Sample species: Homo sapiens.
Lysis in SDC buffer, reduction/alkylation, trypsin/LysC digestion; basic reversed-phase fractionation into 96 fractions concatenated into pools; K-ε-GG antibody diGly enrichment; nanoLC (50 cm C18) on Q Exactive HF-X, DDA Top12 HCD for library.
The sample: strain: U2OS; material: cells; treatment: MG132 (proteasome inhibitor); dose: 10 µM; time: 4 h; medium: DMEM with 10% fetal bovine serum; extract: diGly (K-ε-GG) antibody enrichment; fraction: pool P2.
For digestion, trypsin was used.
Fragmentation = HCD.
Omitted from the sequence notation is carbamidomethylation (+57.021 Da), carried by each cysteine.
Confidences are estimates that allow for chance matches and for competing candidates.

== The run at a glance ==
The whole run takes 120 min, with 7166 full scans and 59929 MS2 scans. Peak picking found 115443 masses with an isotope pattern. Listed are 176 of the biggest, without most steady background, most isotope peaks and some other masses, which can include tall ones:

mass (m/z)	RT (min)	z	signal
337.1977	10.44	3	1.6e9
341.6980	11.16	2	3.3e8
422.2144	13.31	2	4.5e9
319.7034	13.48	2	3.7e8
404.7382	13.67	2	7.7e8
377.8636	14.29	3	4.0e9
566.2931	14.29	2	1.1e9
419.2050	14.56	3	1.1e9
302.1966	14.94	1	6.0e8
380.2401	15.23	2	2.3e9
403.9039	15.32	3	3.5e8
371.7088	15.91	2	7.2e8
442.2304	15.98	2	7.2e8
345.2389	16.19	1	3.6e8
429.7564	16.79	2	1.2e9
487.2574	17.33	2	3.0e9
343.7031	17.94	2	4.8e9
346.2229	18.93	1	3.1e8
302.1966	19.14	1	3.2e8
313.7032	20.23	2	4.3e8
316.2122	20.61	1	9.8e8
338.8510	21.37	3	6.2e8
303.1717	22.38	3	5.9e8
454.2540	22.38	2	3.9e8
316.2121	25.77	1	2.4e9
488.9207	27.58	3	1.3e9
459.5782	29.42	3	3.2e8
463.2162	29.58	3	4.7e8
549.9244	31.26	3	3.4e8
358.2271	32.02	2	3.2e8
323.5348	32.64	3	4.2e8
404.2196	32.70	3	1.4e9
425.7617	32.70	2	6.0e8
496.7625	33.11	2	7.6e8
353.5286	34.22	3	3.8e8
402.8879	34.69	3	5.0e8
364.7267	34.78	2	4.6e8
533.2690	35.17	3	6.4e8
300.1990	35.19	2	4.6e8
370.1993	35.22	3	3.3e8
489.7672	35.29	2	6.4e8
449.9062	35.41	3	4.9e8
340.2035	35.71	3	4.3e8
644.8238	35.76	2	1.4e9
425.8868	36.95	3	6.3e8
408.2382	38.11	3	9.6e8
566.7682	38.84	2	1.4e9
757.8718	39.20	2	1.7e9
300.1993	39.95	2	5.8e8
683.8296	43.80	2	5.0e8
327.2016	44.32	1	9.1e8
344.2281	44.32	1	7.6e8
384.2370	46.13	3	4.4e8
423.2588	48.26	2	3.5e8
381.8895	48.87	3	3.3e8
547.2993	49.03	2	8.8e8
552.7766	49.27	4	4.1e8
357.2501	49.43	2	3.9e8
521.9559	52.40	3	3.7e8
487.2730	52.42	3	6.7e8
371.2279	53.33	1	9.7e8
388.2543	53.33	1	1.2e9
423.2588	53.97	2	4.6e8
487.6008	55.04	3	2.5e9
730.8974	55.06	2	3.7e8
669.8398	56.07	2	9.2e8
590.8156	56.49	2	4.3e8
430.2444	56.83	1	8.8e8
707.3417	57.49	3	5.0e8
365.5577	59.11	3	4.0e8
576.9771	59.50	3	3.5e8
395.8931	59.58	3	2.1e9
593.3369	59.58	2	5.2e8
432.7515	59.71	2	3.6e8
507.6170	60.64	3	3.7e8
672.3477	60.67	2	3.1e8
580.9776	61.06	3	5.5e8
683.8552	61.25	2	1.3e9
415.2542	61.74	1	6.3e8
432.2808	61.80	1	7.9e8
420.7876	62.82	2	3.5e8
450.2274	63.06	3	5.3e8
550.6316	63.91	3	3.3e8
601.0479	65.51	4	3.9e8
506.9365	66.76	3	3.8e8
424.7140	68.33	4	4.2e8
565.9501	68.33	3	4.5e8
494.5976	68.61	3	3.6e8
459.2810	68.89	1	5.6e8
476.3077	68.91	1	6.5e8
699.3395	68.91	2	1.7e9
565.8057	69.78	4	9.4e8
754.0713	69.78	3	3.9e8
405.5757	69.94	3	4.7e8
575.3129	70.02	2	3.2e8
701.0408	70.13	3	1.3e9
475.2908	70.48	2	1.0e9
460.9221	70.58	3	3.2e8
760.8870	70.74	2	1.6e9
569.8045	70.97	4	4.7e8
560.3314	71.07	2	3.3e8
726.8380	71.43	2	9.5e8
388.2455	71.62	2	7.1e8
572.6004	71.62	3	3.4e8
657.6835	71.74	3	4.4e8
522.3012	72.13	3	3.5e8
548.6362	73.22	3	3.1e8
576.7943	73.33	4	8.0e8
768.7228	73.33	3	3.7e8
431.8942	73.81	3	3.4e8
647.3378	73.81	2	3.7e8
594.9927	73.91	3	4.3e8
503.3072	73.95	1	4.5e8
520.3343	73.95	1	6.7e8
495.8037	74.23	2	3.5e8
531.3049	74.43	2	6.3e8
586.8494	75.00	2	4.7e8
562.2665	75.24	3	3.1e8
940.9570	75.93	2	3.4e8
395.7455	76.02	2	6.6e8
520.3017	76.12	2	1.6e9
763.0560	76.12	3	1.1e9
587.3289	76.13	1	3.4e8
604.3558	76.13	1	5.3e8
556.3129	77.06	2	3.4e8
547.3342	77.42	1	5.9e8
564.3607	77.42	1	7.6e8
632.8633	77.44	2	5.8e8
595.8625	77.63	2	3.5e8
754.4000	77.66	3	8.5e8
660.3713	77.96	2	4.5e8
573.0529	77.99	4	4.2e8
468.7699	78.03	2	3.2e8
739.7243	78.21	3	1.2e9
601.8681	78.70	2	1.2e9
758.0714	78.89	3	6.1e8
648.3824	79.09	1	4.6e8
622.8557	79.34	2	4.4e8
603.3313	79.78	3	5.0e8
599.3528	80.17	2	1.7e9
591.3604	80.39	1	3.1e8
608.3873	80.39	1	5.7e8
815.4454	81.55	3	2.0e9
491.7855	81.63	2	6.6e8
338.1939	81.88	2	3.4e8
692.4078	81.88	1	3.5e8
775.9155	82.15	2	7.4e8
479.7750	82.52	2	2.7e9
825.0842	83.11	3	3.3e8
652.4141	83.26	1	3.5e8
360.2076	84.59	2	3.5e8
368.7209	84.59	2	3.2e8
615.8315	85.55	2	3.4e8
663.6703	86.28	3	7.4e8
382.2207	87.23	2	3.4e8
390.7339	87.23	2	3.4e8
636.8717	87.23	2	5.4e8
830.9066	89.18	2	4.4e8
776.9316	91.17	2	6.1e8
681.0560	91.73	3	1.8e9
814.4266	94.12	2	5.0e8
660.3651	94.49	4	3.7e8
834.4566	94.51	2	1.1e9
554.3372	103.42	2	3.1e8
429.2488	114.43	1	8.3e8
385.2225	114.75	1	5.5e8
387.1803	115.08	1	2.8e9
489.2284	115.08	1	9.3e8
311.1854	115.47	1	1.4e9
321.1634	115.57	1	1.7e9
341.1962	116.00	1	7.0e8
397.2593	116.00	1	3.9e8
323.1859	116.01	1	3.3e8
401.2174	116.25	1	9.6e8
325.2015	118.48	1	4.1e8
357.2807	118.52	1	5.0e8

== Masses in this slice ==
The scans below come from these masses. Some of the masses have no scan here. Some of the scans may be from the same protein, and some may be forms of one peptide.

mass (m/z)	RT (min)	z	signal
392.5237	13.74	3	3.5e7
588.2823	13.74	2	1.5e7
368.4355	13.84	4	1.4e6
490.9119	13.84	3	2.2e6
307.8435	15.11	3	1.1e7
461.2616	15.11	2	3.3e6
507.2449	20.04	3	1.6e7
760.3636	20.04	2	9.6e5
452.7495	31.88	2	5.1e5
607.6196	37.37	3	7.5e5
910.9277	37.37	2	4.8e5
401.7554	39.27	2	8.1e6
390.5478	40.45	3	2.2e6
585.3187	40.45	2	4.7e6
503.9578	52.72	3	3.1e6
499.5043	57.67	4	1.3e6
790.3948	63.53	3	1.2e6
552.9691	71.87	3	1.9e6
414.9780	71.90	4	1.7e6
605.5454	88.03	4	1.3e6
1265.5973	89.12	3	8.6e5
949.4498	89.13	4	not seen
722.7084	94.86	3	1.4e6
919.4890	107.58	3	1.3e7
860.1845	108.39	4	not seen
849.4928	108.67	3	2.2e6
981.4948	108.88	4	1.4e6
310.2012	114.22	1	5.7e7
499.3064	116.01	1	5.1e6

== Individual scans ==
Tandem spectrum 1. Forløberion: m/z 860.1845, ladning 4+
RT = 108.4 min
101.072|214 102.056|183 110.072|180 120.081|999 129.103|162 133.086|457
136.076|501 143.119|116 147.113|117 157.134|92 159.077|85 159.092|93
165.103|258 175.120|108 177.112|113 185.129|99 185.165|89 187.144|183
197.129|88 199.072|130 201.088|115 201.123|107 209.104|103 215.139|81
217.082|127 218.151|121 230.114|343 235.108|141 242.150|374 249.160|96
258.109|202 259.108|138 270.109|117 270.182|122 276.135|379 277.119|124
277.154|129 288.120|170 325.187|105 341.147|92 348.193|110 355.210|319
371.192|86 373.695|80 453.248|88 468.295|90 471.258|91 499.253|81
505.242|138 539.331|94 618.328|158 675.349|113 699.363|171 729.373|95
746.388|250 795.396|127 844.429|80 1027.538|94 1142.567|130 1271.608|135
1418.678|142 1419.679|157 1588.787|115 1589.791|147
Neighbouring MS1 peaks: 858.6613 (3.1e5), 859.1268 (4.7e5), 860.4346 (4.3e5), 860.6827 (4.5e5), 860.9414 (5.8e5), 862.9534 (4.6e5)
Interpretation: FQSAAIGALQEASEAYLVGLFEDTNLCAIHAK 0.99
Source protein: Histone H3.3 (H3-3A, P84243)
Interpreted peaks:
- 147.11: y1
- 218.15: y2
- 355.21: y3
- 468.30: y4
- 539.33: y5
- 699.36: y6
- 1027.54: y9
- 1142.57: y10
- 1271.61: y11
- 1418.68: y12
- 1588.79: y14
- 844.43: y15²⁺
- 276.14: b2
- 505.24: b5
- 618.33: b6
- 675.35: b7
- 746.39: b8
- 129.10: y1-H2O
- 201.12: y2-NH3
- 259.11: b2-NH3
- 157.13: internal AI-CO
- 159.08: internal SA
- 185.13: internal AI
- 199.07: internal SE-H2O
- 201.09: internal EA
- 209.10: internal HA
- 217.08: internal SE
- 230.11: internal SAA
- 235.11: internal AY
- 242.15: internal LQ
- 249.16: internal YL-CO
- 258.11: internal QE
- 270.11: internal EAS-H2O
- 270.18: internal LVG
- 277.12: internal FE
- 277.15: internal YL
- 288.12: internal EAS
- 348.19: internal AYL
- 371.19: internal LQE
- 101.07: imm(Q)
- 102.06: imm(E)
- 110.07: imm(H)
- 120.08: imm(F)
- 136.08: imm(Y)
- 1419.68: y12 iso1
- 1589.79: y14 iso1

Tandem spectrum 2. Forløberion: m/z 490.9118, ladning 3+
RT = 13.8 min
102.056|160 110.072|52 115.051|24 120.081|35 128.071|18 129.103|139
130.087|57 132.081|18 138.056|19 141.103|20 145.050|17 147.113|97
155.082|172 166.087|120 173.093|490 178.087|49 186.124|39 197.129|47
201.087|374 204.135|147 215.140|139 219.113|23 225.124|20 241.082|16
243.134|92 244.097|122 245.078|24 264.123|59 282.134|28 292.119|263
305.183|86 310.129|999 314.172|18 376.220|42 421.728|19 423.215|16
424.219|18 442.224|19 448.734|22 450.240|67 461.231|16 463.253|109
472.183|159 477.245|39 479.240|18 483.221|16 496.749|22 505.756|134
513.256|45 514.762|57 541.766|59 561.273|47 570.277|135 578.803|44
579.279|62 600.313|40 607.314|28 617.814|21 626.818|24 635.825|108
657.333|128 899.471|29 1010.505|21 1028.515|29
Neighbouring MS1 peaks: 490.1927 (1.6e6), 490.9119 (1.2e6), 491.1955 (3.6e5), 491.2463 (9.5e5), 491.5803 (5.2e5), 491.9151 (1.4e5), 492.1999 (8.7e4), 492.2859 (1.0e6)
Interpretation: AELEEK[GG]GHSATGK 0.99
Source protein: Dedicator of cytokinesis protein 1 (DOCK1, Q14185)
Interpreted peaks:
- 147.11: y1
- 204.14: y2
- 305.18: y3
- 376.22: y4
- 463.25: y5
- 600.31: y6
- 657.33: y7
- 899.47: y8
- 450.24: y8²⁺
- 1028.52: y9
- 514.76: y9²⁺
- 579.28: y10²⁺
- 635.83: y11²⁺
- 424.22: y11³⁺
- 201.09: b2
- 314.17: b3
- 129.10: y1-H2O
- 130.09: y1-NH3
- 186.12: y2-H2O
- 1010.51: y9-H2O
- 505.76: y9-H2O²⁺
- 570.28: y10-H2O²⁺
- 626.82: y11-H2O²⁺
- 173.09: a2
- 215.14: internal EL-CO
- 225.12: internal EL-H2O
- 243.13: internal EL
- 102.06: imm(E)
- 110.07: imm(H)

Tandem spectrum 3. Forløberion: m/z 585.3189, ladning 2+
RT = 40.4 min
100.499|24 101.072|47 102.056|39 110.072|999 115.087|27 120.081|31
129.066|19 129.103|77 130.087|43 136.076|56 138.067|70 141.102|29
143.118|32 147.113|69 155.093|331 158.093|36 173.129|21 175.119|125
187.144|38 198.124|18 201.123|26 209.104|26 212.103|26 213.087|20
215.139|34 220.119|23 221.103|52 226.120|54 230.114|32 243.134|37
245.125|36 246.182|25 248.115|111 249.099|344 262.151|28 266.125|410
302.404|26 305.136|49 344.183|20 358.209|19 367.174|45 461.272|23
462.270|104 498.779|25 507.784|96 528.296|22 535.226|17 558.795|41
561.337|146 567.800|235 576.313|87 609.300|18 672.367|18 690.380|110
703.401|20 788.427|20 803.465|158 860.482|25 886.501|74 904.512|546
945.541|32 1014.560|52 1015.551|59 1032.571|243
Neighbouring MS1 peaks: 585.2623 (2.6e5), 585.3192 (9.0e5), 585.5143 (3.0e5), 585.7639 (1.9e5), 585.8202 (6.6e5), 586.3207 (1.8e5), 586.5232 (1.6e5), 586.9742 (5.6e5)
Interpretation: HQTLEVSLSR 0.99
Source protein: NFATC2-interacting protein (NFATC2IP, Q8NCF5)
Interpreted peaks:
- 175.12: y1
- 262.15: y2
- 462.27: y4
- 561.34: y5
- 690.38: y6
- 803.47: y7
- 904.51: y8
- 1032.57: y9
- 266.13: b2
- 367.17: b3
- 609.30: b5
- 158.09: y1-NH3
- 245.13: y2-NH3
- 358.21: y3-NH3
- 672.37: y6-H2O
- 886.50: y8-H2O
- 1014.56: y9-H2O
- 1015.55: y9-NH3
- 507.78: y9-H2O²⁺
- 248.12: b2-H2O
- 249.10: b2-NH3
- 576.31: prec-H2O²⁺
- 173.13: internal SL-CO
- 187.14: internal TL-CO
- 201.12: internal SL
- 212.10: internal QT-H2O
- 215.14: internal TL
- 230.11: internal QT
- 243.13: internal LE
- 344.18: internal TLE
- 101.07: imm(Q)
- 102.06: imm(E)
- 110.07: imm(H)

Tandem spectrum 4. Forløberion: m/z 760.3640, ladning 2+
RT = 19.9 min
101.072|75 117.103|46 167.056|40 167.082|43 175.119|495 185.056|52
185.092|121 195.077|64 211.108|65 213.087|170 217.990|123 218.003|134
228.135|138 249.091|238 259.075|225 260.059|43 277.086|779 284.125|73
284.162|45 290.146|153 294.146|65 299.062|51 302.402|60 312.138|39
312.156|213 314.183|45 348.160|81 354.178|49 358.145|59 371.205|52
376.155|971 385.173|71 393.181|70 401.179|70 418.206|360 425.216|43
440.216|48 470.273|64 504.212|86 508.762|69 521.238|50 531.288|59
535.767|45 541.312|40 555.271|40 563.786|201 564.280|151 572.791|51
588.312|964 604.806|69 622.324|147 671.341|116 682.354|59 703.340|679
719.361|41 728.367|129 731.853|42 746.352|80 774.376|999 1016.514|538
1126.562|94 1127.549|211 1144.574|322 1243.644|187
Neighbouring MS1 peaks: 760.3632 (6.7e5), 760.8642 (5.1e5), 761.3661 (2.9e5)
Interpretation: M[Oxidation]EVQK[GG]ADGIQDR 0.99
Source protein: Isoform 2 of Sorting nexin-18 (SNX18, Q96RF0-2)
Interpreted peaks:
- 175.12: y1
- 290.15: y2
- 418.21: y3
- 531.29: y4
- 588.31: y5
- 703.34: y6
- 774.38: y7
- 1016.51: y8
- 508.76: y8²⁺
- 1144.57: y9
- 572.79: y9²⁺
- 1243.64: y10
- 622.32: y10²⁺
- 277.09: b2
- 376.16: b3
- 504.21: b4
- 746.35: b5
- 401.18: y3-NH3
- 1126.56: y9-H2O
- 1127.55: y9-NH3
- 563.79: y9-H2O²⁺
- 564.28: y9-NH3²⁺
- 213.09: b2-CH4SO
- 259.08: b2-H2O
- 312.16: b3-CH4SO
- 358.15: b3-H2O
- 440.22: b4-CH4SO
- 682.35: b5-CH4SO
- 249.09: a2
- 348.16: a3
- 728.37: prec-CH4SO²⁺
- 228.14: internal VQ
- 314.18: internal K[GG]A
- 371.21: internal QK[GG]
- 470.27: internal VQK[GG]
- 541.31: internal VQK[GG]A
- 101.07: imm(Q)

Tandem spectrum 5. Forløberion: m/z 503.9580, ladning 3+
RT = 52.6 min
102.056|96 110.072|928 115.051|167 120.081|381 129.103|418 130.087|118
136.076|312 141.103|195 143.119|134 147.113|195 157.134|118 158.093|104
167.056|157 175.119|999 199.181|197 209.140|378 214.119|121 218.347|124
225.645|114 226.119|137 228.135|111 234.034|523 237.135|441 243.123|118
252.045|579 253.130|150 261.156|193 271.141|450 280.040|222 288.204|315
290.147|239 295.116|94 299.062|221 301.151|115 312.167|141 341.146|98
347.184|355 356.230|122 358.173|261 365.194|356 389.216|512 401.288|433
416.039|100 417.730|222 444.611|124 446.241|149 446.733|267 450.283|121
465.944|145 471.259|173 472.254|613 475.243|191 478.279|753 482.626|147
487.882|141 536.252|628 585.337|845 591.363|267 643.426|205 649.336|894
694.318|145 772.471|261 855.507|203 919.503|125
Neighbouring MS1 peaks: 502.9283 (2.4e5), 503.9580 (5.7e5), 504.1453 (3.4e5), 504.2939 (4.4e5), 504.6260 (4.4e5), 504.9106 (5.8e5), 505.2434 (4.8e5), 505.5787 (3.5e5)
Interpretation: HVQIIM[Oxidation]EK[GG]LLR 0.99
Source protein: Dedicator of cytokinesis protein 1 (DOCK1, Q14185)
Interpreted peaks:
- 175.12: y1
- 288.20: y2
- 401.29: y3
- 643.43: y4
- 772.47: y5
- 919.50: y6
- 237.14: b2
- 365.19: b3
- 478.28: b4
- 591.36: b5
- 158.09: y1-NH3
- 855.51: y6-CH4SO
- 347.18: b3-H2O
- 209.14: a2
- 450.28: a4
- 482.63: prec-CH4SO³⁺
- 102.06: imm(E)
- 110.07: imm(H)

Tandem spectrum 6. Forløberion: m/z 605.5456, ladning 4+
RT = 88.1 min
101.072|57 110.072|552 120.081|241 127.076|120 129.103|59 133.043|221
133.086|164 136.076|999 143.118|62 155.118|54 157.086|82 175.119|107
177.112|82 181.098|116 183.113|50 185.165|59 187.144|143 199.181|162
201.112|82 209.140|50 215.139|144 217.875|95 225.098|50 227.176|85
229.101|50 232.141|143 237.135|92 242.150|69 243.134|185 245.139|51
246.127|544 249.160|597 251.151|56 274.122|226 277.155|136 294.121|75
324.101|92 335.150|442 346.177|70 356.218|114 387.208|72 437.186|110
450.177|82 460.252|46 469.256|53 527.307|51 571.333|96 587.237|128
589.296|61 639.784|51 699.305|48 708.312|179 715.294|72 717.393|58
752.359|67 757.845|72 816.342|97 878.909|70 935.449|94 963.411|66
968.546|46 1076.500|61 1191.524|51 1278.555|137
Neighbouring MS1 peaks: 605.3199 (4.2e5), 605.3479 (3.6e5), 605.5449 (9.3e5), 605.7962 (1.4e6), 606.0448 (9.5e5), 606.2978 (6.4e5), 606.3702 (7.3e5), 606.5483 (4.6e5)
Interpretation: LYCLIEIVHSDLFTQHDCR 0.99
Source protein: Dedicator of cytokinesis protein 1 (DOCK1, Q14185)
Interpreted peaks:
- 175.12: y1
- 335.15: y2
- 450.18: y3
- 587.24: y4
- 294.12: y4²⁺
- 715.29: y5
- 816.34: y6
- 963.41: y7
- 1076.50: y8
- 1191.52: y9
- 1278.56: y10
- 639.78: y10²⁺
- 708.31: y11²⁺
- 757.85: y12²⁺
- 878.91: y14²⁺
- 935.45: y15²⁺
- 277.16: b2
- 437.19: b3
- 699.31: y11-H2O²⁺
- 249.16: a2
- 199.18: internal LI-CO
- 209.14: internal VH-CO
- 215.14: internal IE-CO
- 225.10: internal HS
- 227.18: internal LI
- 237.14: internal VH
- 243.13: internal IE
- 246.13: internal CL-CO
- 274.12: internal CL
- 324.10: internal YC
- 356.22: internal LIE
- 387.21: internal CLI
- 101.07: imm(Q)
- 110.07: imm(H)
- 120.08: imm(F)
- 133.04: imm(C(cam))
- 136.08: imm(Y)

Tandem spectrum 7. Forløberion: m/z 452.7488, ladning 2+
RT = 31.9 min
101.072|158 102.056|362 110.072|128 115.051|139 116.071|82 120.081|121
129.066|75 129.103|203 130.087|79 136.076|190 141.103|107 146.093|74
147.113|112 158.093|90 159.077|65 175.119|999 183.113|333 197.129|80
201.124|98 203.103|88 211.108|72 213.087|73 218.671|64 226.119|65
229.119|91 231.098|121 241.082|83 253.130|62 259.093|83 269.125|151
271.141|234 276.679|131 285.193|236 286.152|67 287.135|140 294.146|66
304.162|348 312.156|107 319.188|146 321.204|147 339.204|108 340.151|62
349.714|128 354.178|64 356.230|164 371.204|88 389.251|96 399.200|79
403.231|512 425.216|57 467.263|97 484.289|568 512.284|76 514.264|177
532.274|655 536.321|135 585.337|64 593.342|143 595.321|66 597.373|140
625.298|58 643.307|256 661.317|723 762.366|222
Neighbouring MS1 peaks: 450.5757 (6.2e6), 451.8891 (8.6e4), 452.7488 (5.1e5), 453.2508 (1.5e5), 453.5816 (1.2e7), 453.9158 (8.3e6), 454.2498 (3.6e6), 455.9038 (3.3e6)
Interpretation: [Gln->pyro-Glu]-QVTGFK[GG]K 0.90
Source protein: Isoform 2 of Sorting nexin-18 (SNX18, Q96RF0-2) (or a close relative)
Interpreted peaks:
- 147.11: y1
- 389.25: y2
- 536.32: y3
- 593.34: y4
- 211.11: b2
- 312.16: b3
- 129.10: y1-H2O
- 130.09: y1-NH3
- 294.15: b3-H2O
- 183.11: a2
- 101.07: imm(Q)
- 120.08: imm(F)

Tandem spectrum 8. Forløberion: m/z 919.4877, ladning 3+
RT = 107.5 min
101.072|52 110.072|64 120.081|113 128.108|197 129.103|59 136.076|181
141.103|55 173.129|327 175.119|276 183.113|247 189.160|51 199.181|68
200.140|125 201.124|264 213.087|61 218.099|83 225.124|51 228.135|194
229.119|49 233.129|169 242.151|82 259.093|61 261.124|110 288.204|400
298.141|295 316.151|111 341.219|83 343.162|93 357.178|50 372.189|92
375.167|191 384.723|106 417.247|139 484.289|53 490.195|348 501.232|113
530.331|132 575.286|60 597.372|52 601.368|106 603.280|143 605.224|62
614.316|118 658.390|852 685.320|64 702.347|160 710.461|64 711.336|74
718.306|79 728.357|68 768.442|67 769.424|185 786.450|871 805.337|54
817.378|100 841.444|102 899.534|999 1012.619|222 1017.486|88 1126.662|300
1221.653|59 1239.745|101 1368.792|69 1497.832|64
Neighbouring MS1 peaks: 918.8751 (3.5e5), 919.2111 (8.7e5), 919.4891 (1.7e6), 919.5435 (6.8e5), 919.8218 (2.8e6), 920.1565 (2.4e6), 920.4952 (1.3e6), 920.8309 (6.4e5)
Interpretation: VTDPYNDLVK[GG]EELNIIQGALELR 0.99
Source protein: Metal transporter CNNM2 (CNNM2, Q9H8M5)
Interpreted peaks:
- 175.12: y1
- 288.20: y2
- 417.25: y3
- 530.33: y4
- 601.37: y5
- 658.39: y6
- 786.45: y7
- 899.53: y8
- 1012.62: y9
- 1126.66: y10
- 1239.75: y11
- 1368.79: y12
- 1497.83: y13
- 201.12: b2
- 316.15: b3
- 805.34: b7
- 1017.49: b9
- 768.44: y7-H2O
- 769.42: y7-NH3
- 384.72: y7-H2O²⁺
- 183.11: b2-H2O
- 298.14: b3-H2O
- 173.13: a2
- 200.14: internal LN-CO
- 213.09: internal DP
- 228.14: internal LN
- 229.12: internal DL
- 233.13: internal PY-CO
- 242.15: internal IQ
- 259.09: internal EE
- 261.12: internal PY
- 341.22: internal LNI
- 343.16: internal NDL
- 357.18: internal ELN
- 372.19: internal K[GG]E
- 375.17: internal PYN
- 490.20: internal DPYN
- 501.23: internal K[GG]EE
- 603.28: internal PYNDL
- 614.32: internal K[GG]EEL
- 702.35: internal PYNDLV
- 101.07: imm(Q)
- 136.08: imm(Y)

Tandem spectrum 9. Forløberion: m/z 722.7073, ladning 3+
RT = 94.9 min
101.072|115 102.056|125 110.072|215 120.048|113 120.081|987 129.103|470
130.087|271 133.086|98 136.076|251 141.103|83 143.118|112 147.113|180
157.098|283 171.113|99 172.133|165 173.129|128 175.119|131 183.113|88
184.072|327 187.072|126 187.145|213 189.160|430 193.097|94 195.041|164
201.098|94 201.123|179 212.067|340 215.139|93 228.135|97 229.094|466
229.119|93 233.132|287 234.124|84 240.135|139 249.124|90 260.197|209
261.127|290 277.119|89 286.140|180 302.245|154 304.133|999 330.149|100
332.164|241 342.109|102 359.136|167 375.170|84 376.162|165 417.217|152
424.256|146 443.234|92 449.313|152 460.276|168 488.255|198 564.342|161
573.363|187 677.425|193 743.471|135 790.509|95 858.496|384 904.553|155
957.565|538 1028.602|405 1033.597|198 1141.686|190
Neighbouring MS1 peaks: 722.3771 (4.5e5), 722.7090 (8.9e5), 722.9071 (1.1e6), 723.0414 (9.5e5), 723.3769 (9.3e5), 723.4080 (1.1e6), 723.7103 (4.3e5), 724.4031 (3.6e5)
Interpretation: unassigned

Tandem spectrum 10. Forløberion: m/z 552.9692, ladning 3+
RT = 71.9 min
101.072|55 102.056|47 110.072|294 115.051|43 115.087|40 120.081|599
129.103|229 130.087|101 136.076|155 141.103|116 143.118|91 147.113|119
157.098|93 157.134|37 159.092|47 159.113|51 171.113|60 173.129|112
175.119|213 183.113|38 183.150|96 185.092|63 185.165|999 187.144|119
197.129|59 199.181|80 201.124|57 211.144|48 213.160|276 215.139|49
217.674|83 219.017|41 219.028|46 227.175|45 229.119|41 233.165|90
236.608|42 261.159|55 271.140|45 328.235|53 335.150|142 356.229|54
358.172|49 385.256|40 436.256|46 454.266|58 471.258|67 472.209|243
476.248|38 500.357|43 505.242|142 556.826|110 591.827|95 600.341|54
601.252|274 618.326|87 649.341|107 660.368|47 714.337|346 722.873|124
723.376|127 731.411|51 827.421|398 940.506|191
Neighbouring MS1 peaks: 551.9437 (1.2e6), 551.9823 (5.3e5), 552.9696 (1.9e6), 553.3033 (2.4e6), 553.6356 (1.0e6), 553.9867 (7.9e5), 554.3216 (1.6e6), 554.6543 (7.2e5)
Interpretation: VLFDK[GG]ILLEHCR 0.99
Source protein: Dedicator of cytokinesis protein 1 (DOCK1, Q14185)
Interpreted peaks:
- 175.12: y1
- 335.15: y2
- 472.21: y3
- 236.61: y3²⁺
- 601.25: y4
- 714.34: y5
- 827.42: y6
- 940.51: y7
- 591.83: y8²⁺
- 649.34: y9²⁺
- 722.87: y10²⁺
- 213.16: b2
- 185.17: a2
- 199.18: internal IL-CO
- 227.18: internal IL
- 233.17: internal LF-CO
- 261.16: internal LF
- 328.24: internal K[GG]I-CO
- 356.23: internal K[GG]I
- 358.17: internal DK[GG]
- 471.26: internal DK[GG]I
- 505.24: internal FDK[GG]
- 618.33: internal LFDK[GG]
- 102.06: imm(E)
- 110.07: imm(H)
- 120.08: imm(F)
- 723.38: y10²⁺ iso1

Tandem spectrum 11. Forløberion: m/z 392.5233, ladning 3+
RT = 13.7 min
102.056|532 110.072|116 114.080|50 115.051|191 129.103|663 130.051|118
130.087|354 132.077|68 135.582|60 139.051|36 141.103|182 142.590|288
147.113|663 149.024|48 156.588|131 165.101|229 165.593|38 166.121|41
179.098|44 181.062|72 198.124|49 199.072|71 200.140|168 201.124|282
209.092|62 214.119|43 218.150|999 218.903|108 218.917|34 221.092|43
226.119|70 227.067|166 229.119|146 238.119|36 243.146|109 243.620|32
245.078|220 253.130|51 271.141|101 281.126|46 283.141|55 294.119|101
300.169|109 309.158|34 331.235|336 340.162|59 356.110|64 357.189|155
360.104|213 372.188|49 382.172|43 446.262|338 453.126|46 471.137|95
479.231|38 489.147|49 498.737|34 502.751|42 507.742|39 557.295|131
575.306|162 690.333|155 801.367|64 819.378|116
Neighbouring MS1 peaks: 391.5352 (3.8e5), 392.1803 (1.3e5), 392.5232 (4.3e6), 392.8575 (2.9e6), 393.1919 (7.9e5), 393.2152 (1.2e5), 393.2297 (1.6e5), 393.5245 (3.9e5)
Interpretation: NK[GG]EDEDIAK 0.99
Source protein: Signal transducing adapter molecule 2 (STAM2, O75886)
Interpreted peaks:
- 147.11: y1
- 218.15: y2
- 331.24: y3
- 166.12: y3²⁺
- 446.26: y4
- 575.31: y5
- 690.33: y6
- 819.38: y7
- 357.19: b2
- 179.10: b2²⁺
- 243.62: b3²⁺
- 129.10: y1-H2O
- 130.09: y1-NH3
- 200.14: y2-H2O
- 201.12: y2-NH3
- 557.30: y5-H2O
- 801.37: y7-H2O
- 340.16: b2-NH3
- 227.07: internal ED-H2O
- 229.12: internal DI
- 245.08: internal ED
- 360.10: internal DED
- 372.19: internal K[GG]E
- 489.15: internal EDED
- 102.06: imm(E)

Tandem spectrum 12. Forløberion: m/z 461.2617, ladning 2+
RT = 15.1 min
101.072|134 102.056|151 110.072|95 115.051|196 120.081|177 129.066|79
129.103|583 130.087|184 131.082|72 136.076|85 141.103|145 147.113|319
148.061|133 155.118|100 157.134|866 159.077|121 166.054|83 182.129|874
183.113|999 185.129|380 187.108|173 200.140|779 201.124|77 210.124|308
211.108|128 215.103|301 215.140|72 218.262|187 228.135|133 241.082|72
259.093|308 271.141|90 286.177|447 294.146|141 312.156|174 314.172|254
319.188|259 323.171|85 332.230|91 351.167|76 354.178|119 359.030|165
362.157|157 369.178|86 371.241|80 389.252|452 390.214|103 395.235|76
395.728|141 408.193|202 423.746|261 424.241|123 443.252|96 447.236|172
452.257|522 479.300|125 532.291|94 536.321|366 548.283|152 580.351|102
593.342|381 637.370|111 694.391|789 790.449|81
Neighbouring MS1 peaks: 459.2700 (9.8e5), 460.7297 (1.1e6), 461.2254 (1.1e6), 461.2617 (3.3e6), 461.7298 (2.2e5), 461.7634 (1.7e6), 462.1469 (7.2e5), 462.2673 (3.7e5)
Relative to scan 7, the neutral mass is about 17.03 Da heavier. Shared peaks include scan 7's y1, y2, y3 and y4. Shifted by that mass: scan 7's b2 to 228.14.
Interpretation: QVTGFK[GG]K 0.99
Source protein: Isoform 2 of Sorting nexin-18 (SNX18, Q96RF0-2) (or a close relative)
Interpreted peaks:
- 147.11: y1
- 389.25: y2
- 536.32: y3
- 593.34: y4
- 694.39: y5
- 228.14: b2
- 129.10: y1-H2O
- 130.09: y1-NH3
- 371.24: y2-H2O
- 210.12: b2-H2O
- 211.11: b2-NH3
- 312.16: b3-NH3
- 369.18: b4-NH3
- 101.07: a1
- 200.14: a2
- 452.26: prec-H2O²⁺
- 447.24: internal GFK[GG]
- 548.28: internal TGFK[GG]
- 120.08: imm(F)

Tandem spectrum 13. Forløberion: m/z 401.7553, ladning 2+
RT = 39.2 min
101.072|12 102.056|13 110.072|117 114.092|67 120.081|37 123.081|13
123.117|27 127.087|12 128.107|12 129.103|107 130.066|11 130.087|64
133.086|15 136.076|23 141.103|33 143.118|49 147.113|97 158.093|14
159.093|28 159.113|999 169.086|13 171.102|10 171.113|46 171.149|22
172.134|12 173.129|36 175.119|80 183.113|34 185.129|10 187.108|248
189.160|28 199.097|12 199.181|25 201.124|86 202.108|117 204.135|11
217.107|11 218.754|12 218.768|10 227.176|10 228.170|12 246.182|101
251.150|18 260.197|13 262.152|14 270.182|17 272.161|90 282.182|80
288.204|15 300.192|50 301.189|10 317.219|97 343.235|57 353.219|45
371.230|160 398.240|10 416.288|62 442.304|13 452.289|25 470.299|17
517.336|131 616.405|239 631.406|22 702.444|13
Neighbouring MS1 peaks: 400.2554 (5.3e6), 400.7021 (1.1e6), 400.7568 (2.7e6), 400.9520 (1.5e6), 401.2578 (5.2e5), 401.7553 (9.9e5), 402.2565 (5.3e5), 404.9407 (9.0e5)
Interpretation: SVVTVAVK 0.95
Source protein: Zinc finger protein 638 (ZNF638, Q14966)
Interpreted peaks:
- 147.11: y1
- 246.18: y2
- 317.22: y3
- 416.29: y4
- 517.34: y5
- 616.41: y6
- 187.11: b2
- 129.10: y1-H2O
- 130.09: y1-NH3
- 228.17: y2-H2O
- 300.19: y3-NH3
- 159.11: a2
- 143.12: internal VA-CO
- 171.11: internal VA
- 173.13: internal VT-CO
- 183.11: internal VT-H2O
- 201.12: internal VT
- 270.18: internal VAV
- 272.16: internal TVA
- 371.23: internal VTVA

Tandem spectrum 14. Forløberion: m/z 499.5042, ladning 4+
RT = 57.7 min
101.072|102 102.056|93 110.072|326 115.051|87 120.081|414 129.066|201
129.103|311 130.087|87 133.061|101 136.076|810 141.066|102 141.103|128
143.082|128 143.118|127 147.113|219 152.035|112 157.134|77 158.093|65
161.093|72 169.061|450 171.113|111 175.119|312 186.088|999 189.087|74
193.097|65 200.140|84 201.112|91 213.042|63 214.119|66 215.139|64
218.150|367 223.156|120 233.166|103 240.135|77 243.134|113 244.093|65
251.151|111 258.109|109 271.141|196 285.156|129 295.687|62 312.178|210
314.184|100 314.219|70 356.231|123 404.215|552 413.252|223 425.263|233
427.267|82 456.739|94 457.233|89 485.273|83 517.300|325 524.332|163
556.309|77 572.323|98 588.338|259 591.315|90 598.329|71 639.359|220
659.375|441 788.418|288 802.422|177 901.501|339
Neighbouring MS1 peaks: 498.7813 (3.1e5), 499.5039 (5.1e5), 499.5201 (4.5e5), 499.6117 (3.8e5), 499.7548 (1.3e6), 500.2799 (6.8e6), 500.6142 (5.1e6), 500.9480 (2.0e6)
Interpretation: YGIK[GG]VSTSDQYDVLHR 0.90
Source protein: Integrin beta-1-binding protein 1 (ITGB1BP1, O14713)
Interpreted peaks:
- 175.12: y1
- 312.18: y2
- 425.26: y3
- 524.33: y4
- 639.36: y5
- 802.42: y6
- 158.09: y1-NH3
- 456.74: y7-H2O²⁺
- 457.23: y7-NH3²⁺
- 193.10: a2
- 413.25: internal GIK[GG]
- 101.07: imm(Q)
- 110.07: imm(H)
- 136.08: imm(Y)

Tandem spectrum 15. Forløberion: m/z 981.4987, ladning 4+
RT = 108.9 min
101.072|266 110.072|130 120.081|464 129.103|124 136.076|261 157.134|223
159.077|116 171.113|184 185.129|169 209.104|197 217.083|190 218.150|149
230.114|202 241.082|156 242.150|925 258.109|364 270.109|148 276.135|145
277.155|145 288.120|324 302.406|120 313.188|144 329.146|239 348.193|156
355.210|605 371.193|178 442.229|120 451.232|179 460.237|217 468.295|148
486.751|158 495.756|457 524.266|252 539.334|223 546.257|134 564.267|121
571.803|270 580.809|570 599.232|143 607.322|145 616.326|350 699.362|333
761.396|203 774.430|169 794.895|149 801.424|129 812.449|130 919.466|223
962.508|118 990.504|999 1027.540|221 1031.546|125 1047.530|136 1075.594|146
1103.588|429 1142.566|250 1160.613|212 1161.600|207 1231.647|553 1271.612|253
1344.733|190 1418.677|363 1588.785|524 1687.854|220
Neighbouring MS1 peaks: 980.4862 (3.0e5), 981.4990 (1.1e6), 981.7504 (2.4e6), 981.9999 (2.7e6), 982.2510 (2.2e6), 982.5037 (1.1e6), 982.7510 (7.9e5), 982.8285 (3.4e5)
Relative to scan 1, this peptide measures about 485.26 Da heavier. Recurring here: scan 1's y4, y5, y6, y9, y10, y11, y12 and y14. Moved by the same mass: scan 1's b2 to 761.40 (b6 here), b5 to 990.50 (b9 here), b6 to 1103.59 (b10 here), b7 to 1160.61 (b11 here), b8 to 1231.65 (b12 here).
Interpretation: TDLRFQSAAIGALQEASEAYLVGLFEDTNLCAIHAK 0.99
Source protein: Histone H3.3 (H3-3A, P84243)
Interpreted peaks:
- 218.15: y2
- 355.21: y3
- 468.30: y4
- 539.33: y5
- 699.36: y6
- 812.45: y7
- 1027.54: y9
- 1142.57: y10
- 1271.61: y11
- 1418.68: y12
- 1588.79: y14
- 794.90: y14²⁺
- 1687.85: y15
- 217.08: b2
- 761.40: b6
- 919.47: b8
- 460.24: b8²⁺
- 990.50: b9
- 495.76: b9²⁺
- 1103.59: b10
- 1160.61: b11
- 580.81: b11²⁺
- 1231.65: b12
- 616.33: b12²⁺
- 1344.73: b13
- 801.42: b15²⁺
- 129.10: y1-H2O
- 451.23: b8-H2O²⁺
- 486.75: b9-H2O²⁺
- 571.80: b11-H2O²⁺
- 607.32: b12-H2O²⁺
- 962.51: a9
- 1075.59: a10
- 157.13: internal AI-CO
- 159.08: internal SA
- 171.11: internal IG
- 185.13: internal AI
- 209.10: internal HA
- 230.11: internal SAA
- 242.15: internal LQ
- 258.11: internal QE
- 270.11: internal EAS-H2O
- 276.14: internal FQ
- 277.16: internal YL
- 288.12: internal EAS
- 313.19: internal ALQ
- 329.15: internal QEA
- 348.19: internal AYL
- 371.19: internal LQE
- 442.23: internal ALQE
- 101.07: imm(Q)
- 110.07: imm(H)
- 120.08: imm(F)
- 136.08: imm(Y)

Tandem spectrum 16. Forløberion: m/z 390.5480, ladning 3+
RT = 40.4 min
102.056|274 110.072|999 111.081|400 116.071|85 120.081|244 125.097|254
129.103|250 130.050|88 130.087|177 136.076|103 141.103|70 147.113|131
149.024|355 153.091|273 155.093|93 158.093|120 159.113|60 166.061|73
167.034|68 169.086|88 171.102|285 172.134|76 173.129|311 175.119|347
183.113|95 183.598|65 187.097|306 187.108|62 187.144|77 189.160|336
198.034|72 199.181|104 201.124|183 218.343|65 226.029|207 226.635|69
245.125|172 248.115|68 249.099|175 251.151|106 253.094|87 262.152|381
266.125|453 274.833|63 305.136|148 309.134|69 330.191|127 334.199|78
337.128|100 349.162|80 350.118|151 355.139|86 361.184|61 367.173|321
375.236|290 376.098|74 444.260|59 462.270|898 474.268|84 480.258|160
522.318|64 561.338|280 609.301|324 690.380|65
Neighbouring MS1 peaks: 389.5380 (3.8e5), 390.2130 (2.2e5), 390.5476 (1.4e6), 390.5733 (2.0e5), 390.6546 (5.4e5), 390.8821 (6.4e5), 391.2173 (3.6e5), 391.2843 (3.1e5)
The same neutral mass as scan 3, in a different charge state and at about the same time. Shared peaks include that scan's b2, b3, b5, y1, y2, y4, y5 and y6.
Interpretation: HQTLEVSLSR 0.99
Source protein: NFATC2-interacting protein (NFATC2IP, Q8NCF5)
Interpreted peaks:
- 175.12: y1
- 262.15: y2
- 375.24: y3
- 462.27: y4
- 561.34: y5
- 690.38: y6
- 266.13: b2
- 367.17: b3
- 480.26: b4
- 609.30: b5
- 158.09: y1-NH3
- 245.13: y2-NH3
- 444.26: y4-H2O
- 248.12: b2-H2O
- 249.10: b2-NH3
- 349.16: b3-H2O
- 159.11: internal VS-CO
- 173.13: internal SL-CO
- 183.11: internal SL-H2O
- 187.11: internal VS
- 201.12: internal SL
- 102.06: imm(E)
- 110.07: imm(H)

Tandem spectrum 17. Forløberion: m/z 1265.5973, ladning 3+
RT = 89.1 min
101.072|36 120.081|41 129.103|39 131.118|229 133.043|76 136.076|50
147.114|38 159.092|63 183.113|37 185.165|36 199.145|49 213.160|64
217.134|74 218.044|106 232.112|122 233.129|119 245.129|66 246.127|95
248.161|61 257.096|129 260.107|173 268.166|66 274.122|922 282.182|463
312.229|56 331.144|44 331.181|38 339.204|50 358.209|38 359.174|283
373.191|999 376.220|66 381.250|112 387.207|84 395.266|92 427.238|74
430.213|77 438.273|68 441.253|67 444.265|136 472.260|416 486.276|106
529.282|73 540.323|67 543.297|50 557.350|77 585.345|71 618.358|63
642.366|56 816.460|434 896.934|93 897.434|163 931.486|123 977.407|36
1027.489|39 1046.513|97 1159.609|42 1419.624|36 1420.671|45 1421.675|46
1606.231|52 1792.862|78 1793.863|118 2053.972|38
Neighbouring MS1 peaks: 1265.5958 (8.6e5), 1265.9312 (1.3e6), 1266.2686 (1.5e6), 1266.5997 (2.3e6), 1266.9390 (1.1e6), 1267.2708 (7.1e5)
Interpretation: LCVVLGPYGPEWQENPYPFQCTIDDPTK[GG]QTK 0.99
Source protein: Isoform 2 of Sorting nexin-18 (SNX18, Q96RF0-2) (or a close relative)
Interpreted peaks:
- 147.11: y1
- 248.16: y2
- 376.22: y3
- 618.36: y4
- 816.46: y6
- 931.49: y7
- 1046.51: y8
- 1159.61: y9
- 1420.67: y11
- 1792.86: y14
- 896.93: y14²⁺
- 274.12: b2
- 373.19: b3
- 472.26: b4
- 585.35: b5
- 642.37: b6
- 129.10: y1-H2O
- 358.21: y3-H2O
- 246.13: a2
- 444.27: a4
- 557.35: a5
- 185.17: internal VL-CO
- 199.15: internal VV
- 213.16: internal VL
- 217.13: internal PF-CO
- 232.11: internal CV-CO
- 245.13: internal PF
- 260.11: internal CV
- 268.17: internal LGP
- 312.23: internal VVL
- 359.17: internal CVV
- 101.07: imm(Q)
- 120.08: imm(F)
- 133.04: imm(C(cam))
- 136.08: imm(Y)
- 159.09: imm(W)
- 897.43: y14²⁺ iso1
- 1421.68: y11 iso1
- 1793.86: y14 iso1

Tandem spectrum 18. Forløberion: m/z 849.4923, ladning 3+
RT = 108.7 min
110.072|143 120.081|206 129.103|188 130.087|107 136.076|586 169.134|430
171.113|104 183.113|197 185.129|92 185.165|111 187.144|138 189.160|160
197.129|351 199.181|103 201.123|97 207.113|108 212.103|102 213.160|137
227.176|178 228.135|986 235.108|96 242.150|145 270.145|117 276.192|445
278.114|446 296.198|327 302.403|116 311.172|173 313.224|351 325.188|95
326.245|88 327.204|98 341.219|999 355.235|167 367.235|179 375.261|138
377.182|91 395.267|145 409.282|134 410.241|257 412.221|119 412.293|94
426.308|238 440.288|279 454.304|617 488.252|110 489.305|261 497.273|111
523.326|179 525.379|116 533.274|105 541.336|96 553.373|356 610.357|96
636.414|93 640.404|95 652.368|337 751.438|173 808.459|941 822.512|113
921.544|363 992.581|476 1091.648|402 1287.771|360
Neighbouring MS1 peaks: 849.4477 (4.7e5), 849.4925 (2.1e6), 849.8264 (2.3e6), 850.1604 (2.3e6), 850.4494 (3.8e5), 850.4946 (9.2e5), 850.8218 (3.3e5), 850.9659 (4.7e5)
Interpretation: not identified

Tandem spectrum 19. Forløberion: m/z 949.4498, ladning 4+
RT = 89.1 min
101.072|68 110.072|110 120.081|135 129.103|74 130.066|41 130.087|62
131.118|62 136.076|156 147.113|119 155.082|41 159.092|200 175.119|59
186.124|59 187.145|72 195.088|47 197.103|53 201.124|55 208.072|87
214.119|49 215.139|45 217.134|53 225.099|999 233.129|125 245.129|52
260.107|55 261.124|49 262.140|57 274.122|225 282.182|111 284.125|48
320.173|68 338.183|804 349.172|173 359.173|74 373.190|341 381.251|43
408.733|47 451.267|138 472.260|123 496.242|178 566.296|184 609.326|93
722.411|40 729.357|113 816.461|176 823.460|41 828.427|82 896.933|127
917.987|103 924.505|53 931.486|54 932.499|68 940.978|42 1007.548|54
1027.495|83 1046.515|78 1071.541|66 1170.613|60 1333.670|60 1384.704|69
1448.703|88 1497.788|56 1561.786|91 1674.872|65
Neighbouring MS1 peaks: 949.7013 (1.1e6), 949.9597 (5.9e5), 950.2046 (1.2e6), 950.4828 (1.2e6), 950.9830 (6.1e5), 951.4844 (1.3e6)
Same neutral mass as scan 17, in a different charge state and at about the same time. Recurring here: that scan's b2, b3, b4, y1, y6, y7, y8 and y14²⁺.
Interpretation: LCVVLGPYGPEWQENPYPFQCTIDDPTK[GG]QTK 0.90
Source protein: Isoform 2 of Sorting nexin-18 (SNX18, Q96RF0-2) (or a close relative)
Interpreted peaks:
- 147.11: y1
- 816.46: y6
- 408.73: y6²⁺
- 931.49: y7
- 1046.52: y8
- 896.93: y14²⁺
- 274.12: b2
- 373.19: b3
- 472.26: b4
- 129.10: y1-H2O
- 130.09: y1-NH3
- 284.13: internal GPE
- 359.17: internal CVV
- 101.07: imm(Q)
- 120.08: imm(F)
- 136.08: imm(Y)
- 159.09: imm(W)
Probable second peptide in the scan: SHLLDYVM[Oxidation]TTLLFSDK (2+), giving b2 225.10, y2 262.14, b3 338.18, y3 349.17, b4 451.27, y4 496.24, b5 566.30, y5 609.33, y6 722.41, b6 729.36, y7 823.46, b7 828.43, y8 924.51, y9 1071.54, y10 1170.61, y11 1333.67, y12 1448.70, y13 1561.79, y14 1674.87

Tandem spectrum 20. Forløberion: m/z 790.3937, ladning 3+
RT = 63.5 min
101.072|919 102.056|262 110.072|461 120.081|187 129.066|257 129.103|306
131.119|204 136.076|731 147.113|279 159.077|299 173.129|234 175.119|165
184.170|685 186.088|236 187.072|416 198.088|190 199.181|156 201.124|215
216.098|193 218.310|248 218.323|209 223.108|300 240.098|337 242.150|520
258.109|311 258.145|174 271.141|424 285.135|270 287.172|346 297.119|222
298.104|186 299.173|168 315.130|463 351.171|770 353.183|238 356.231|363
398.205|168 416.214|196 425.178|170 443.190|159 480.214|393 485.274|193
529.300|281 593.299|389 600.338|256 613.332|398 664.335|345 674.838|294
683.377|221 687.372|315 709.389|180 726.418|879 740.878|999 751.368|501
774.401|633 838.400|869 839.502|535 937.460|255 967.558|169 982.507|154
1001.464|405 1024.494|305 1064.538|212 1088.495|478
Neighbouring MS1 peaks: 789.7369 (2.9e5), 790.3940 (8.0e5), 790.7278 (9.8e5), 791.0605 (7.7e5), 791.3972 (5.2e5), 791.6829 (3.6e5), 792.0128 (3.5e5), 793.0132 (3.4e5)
Interpretation: LK[GG]EQILQGEQSYSSALEGM[Oxidation]K 0.99
Source protein: Centrosomal protein of 63 kDa (CEP63, Q96MT8)
Interpreted peaks:
- 147.11: y1
- 351.17: y3
- 480.21: y4
- 593.30: y5
- 664.34: y6
- 751.37: y7
- 838.40: y8
- 1001.46: y9
- 1088.50: y10
- 356.23: b2
- 485.27: b3
- 613.33: b4
- 726.42: b5
- 839.50: b6
- 967.56: b7
- 129.10: y1-H2O
- 287.17: y3-CH4SO
- 416.21: y4-CH4SO
- 529.30: y5-CH4SO
- 600.34: y6-CH4SO
- 687.37: y7-CH4SO
- 774.40: y8-CH4SO
- 937.46: y9-CH4SO
- 1024.49: y10-CH4SO
- 709.39: b5-NH3
- 297.12: internal QGE-H2O
- 299.17: internal LQG
- 315.13: internal QGE
- 443.19: internal QGEQ
- 101.07: imm(Q)
- 102.06: imm(E)
- 136.08: imm(Y)

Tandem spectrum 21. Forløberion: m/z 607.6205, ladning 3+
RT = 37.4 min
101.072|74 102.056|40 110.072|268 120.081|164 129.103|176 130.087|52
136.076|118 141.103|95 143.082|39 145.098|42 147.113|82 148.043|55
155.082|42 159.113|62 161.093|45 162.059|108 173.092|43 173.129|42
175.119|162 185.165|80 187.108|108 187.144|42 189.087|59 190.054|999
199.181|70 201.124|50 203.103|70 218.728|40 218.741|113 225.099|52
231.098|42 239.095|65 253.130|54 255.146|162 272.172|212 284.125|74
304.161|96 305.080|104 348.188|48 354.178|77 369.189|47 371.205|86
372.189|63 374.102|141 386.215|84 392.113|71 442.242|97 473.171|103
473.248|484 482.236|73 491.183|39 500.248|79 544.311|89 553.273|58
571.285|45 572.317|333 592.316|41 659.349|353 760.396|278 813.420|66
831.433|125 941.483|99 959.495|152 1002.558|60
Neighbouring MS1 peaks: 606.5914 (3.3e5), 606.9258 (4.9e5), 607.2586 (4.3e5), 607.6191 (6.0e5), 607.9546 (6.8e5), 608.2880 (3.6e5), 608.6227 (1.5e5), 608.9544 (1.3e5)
Interpretation: [Acetyl]-M[Oxidation]DSVEK[GG]GAATSVSNPR 0.99
Source protein: N-acylneuraminate cytidylyltransferase (CMAS, Q8NFW8)
Interpreted peaks:
- 175.12: y1
- 272.17: y2
- 386.22: y3
- 473.25: y4
- 572.32: y5
- 659.35: y6
- 760.40: y7
- 831.43: y8
- 959.50: y10
- 190.05: b1
- 305.08: b2
- 392.11: b3
- 491.18: b4
- 255.15: y2-NH3
- 369.19: y3-NH3
- 372.19: y7-NH3²⁺
- 813.42: y8-H2O
- 941.48: y10-H2O
- 592.32: y11-H2O²⁺
- 374.10: b3-H2O
- 473.17: b4-H2O
- 162.06: a1
- 143.08: internal AA
- 145.10: internal AT-CO
- 155.08: internal AT-H2O
- 159.11: internal SV-CO
- 161.09: internal TS-CO
- 173.09: internal AT
- 187.11: internal SV
- 189.09: internal TS
- 371.21: internal K[GG]GA
- 442.24: internal K[GG]GAA
- 500.25: internal EK[GG]GA
- 102.06: imm(E)

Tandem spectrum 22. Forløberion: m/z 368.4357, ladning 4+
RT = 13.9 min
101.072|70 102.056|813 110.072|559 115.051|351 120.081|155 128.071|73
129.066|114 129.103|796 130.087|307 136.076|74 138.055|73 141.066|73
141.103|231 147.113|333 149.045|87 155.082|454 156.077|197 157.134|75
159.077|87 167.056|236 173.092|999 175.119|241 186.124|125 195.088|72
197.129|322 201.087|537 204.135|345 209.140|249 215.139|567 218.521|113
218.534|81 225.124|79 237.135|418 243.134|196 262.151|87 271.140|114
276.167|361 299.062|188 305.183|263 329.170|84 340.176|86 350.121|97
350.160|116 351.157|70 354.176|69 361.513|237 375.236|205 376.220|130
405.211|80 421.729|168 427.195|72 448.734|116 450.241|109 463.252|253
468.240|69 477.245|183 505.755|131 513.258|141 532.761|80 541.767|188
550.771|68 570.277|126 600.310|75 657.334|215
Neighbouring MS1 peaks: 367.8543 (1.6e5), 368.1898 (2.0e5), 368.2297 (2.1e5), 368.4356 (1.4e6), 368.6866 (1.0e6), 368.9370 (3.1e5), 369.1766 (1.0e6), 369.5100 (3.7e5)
Same neutral mass as scan 2, at another charge and at about the same time. Shared peaks include scan 2's y1, y2, y3, y4, y5, y6, y7 and y8²⁺.
Interpretation: AELEEK[GG]GHSATGK 0.99
Source protein: Dedicator of cytokinesis protein 1 (DOCK1, Q14185)
Interpreted peaks:
- 147.11: y1
- 204.14: y2
- 305.18: y3
- 376.22: y4
- 463.25: y5
- 600.31: y6
- 657.33: y7
- 329.17: y7²⁺
- 450.24: y8²⁺
- 201.09: b2
- 129.10: y1-H2O
- 130.09: y1-NH3
- 186.12: y2-H2O
- 505.76: y9-H2O²⁺
- 570.28: y10-H2O²⁺
- 173.09: a2
- 102.06: imm(E)
- 110.07: imm(H)

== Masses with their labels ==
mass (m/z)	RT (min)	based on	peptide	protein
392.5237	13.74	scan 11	NK[GG]EDEDIAK	STAM2
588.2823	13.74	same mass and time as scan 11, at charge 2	NK[GG]EDEDIAK	STAM2
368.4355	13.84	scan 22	AELEEK[GG]GHSATGK	DOCK1
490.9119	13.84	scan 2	AELEEK[GG]GHSATGK	DOCK1
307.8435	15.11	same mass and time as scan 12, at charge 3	QVTGFK[GG]K	SNX18 (or a close relative)
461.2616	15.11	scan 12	QVTGFK[GG]K	SNX18 (or a close relative)
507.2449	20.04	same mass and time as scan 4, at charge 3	M[Oxidation]EVQK[GG]ADGIQDR	SNX18
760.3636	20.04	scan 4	M[Oxidation]EVQK[GG]ADGIQDR	SNX18
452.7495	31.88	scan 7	[Gln->pyro-Glu]-QVTGFK[GG]K	SNX18 (or a close relative)
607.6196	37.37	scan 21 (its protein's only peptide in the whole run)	[Acetyl]-M[Oxidation]DSVEK[GG]GAATSVSNPR	CMAS (rests on one peptide)
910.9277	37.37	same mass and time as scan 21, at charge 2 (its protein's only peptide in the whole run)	[Acetyl]-M[Oxidation]DSVEK[GG]GAATSVSNPR	CMAS (rests on one peptide)
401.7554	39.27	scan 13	SVVTVAVK	ZNF638
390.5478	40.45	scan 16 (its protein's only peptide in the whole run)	HQTLEVSLSR	NFATC2IP (rests on one peptide)
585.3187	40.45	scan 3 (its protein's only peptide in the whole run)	HQTLEVSLSR	NFATC2IP (rests on one peptide)
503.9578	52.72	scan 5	HVQIIM[Oxidation]EK[GG]LLR	DOCK1
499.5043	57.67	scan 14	YGIK[GG]VSTSDQYDVLHR	ITGB1BP1
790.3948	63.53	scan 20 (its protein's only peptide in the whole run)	LK[GG]EQILQGEQSYSSALEGM[Oxidation]K	CEP63 (rests on one peptide)
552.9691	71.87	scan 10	VLFDK[GG]ILLEHCR	DOCK1
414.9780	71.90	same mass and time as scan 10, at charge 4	VLFDK[GG]ILLEHCR	DOCK1
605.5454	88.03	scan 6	LYCLIEIVHSDLFTQHDCR	DOCK1
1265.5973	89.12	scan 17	LCVVLGPYGPEWQENPYPFQCTIDDPTK[GG]QTK	SNX18 (or a close relative)
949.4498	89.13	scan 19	LCVVLGPYGPEWQENPYPFQCTIDDPTK[GG]QTK	SNX18 (or a close relative)
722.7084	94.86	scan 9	no label	-
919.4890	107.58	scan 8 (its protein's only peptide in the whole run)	VTDPYNDLVK[GG]EELNIIQGALELR	CNNM2 (rests on one peptide)
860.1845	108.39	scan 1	FQSAAIGALQEASEAYLVGLFEDTNLCAIHAK	H3-3A
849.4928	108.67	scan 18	no label	-
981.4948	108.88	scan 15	TDLRFQSAAIGALQEASEAYLVGLFEDTNLCAIHAK	H3-3A
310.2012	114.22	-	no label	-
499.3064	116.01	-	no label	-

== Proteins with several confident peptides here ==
- Scans 1 and 15: 2 peptides of Histone H3.3 (H3-3A, P84243). These scans cover residues 81-116 of its 136 residues.
- Scans 2, 5, 6, 10 and 22: 4 peptides of Dedicator of cytokinesis protein 1 (DOCK1, Q14185). These scans cover residues 575-587, 838-856, 902-912 and 1147-1158 of its 1865 residues.
- Scans 4, 7, 12, 17 and 19: 3 peptides of Isoform 2 of Sorting nexin-18 (SNX18, Q96RF0-2). These scans cover residues 258-288, 456-462 and 558-569 of its 624 residues. 2 of the peptides could also come from a close relative.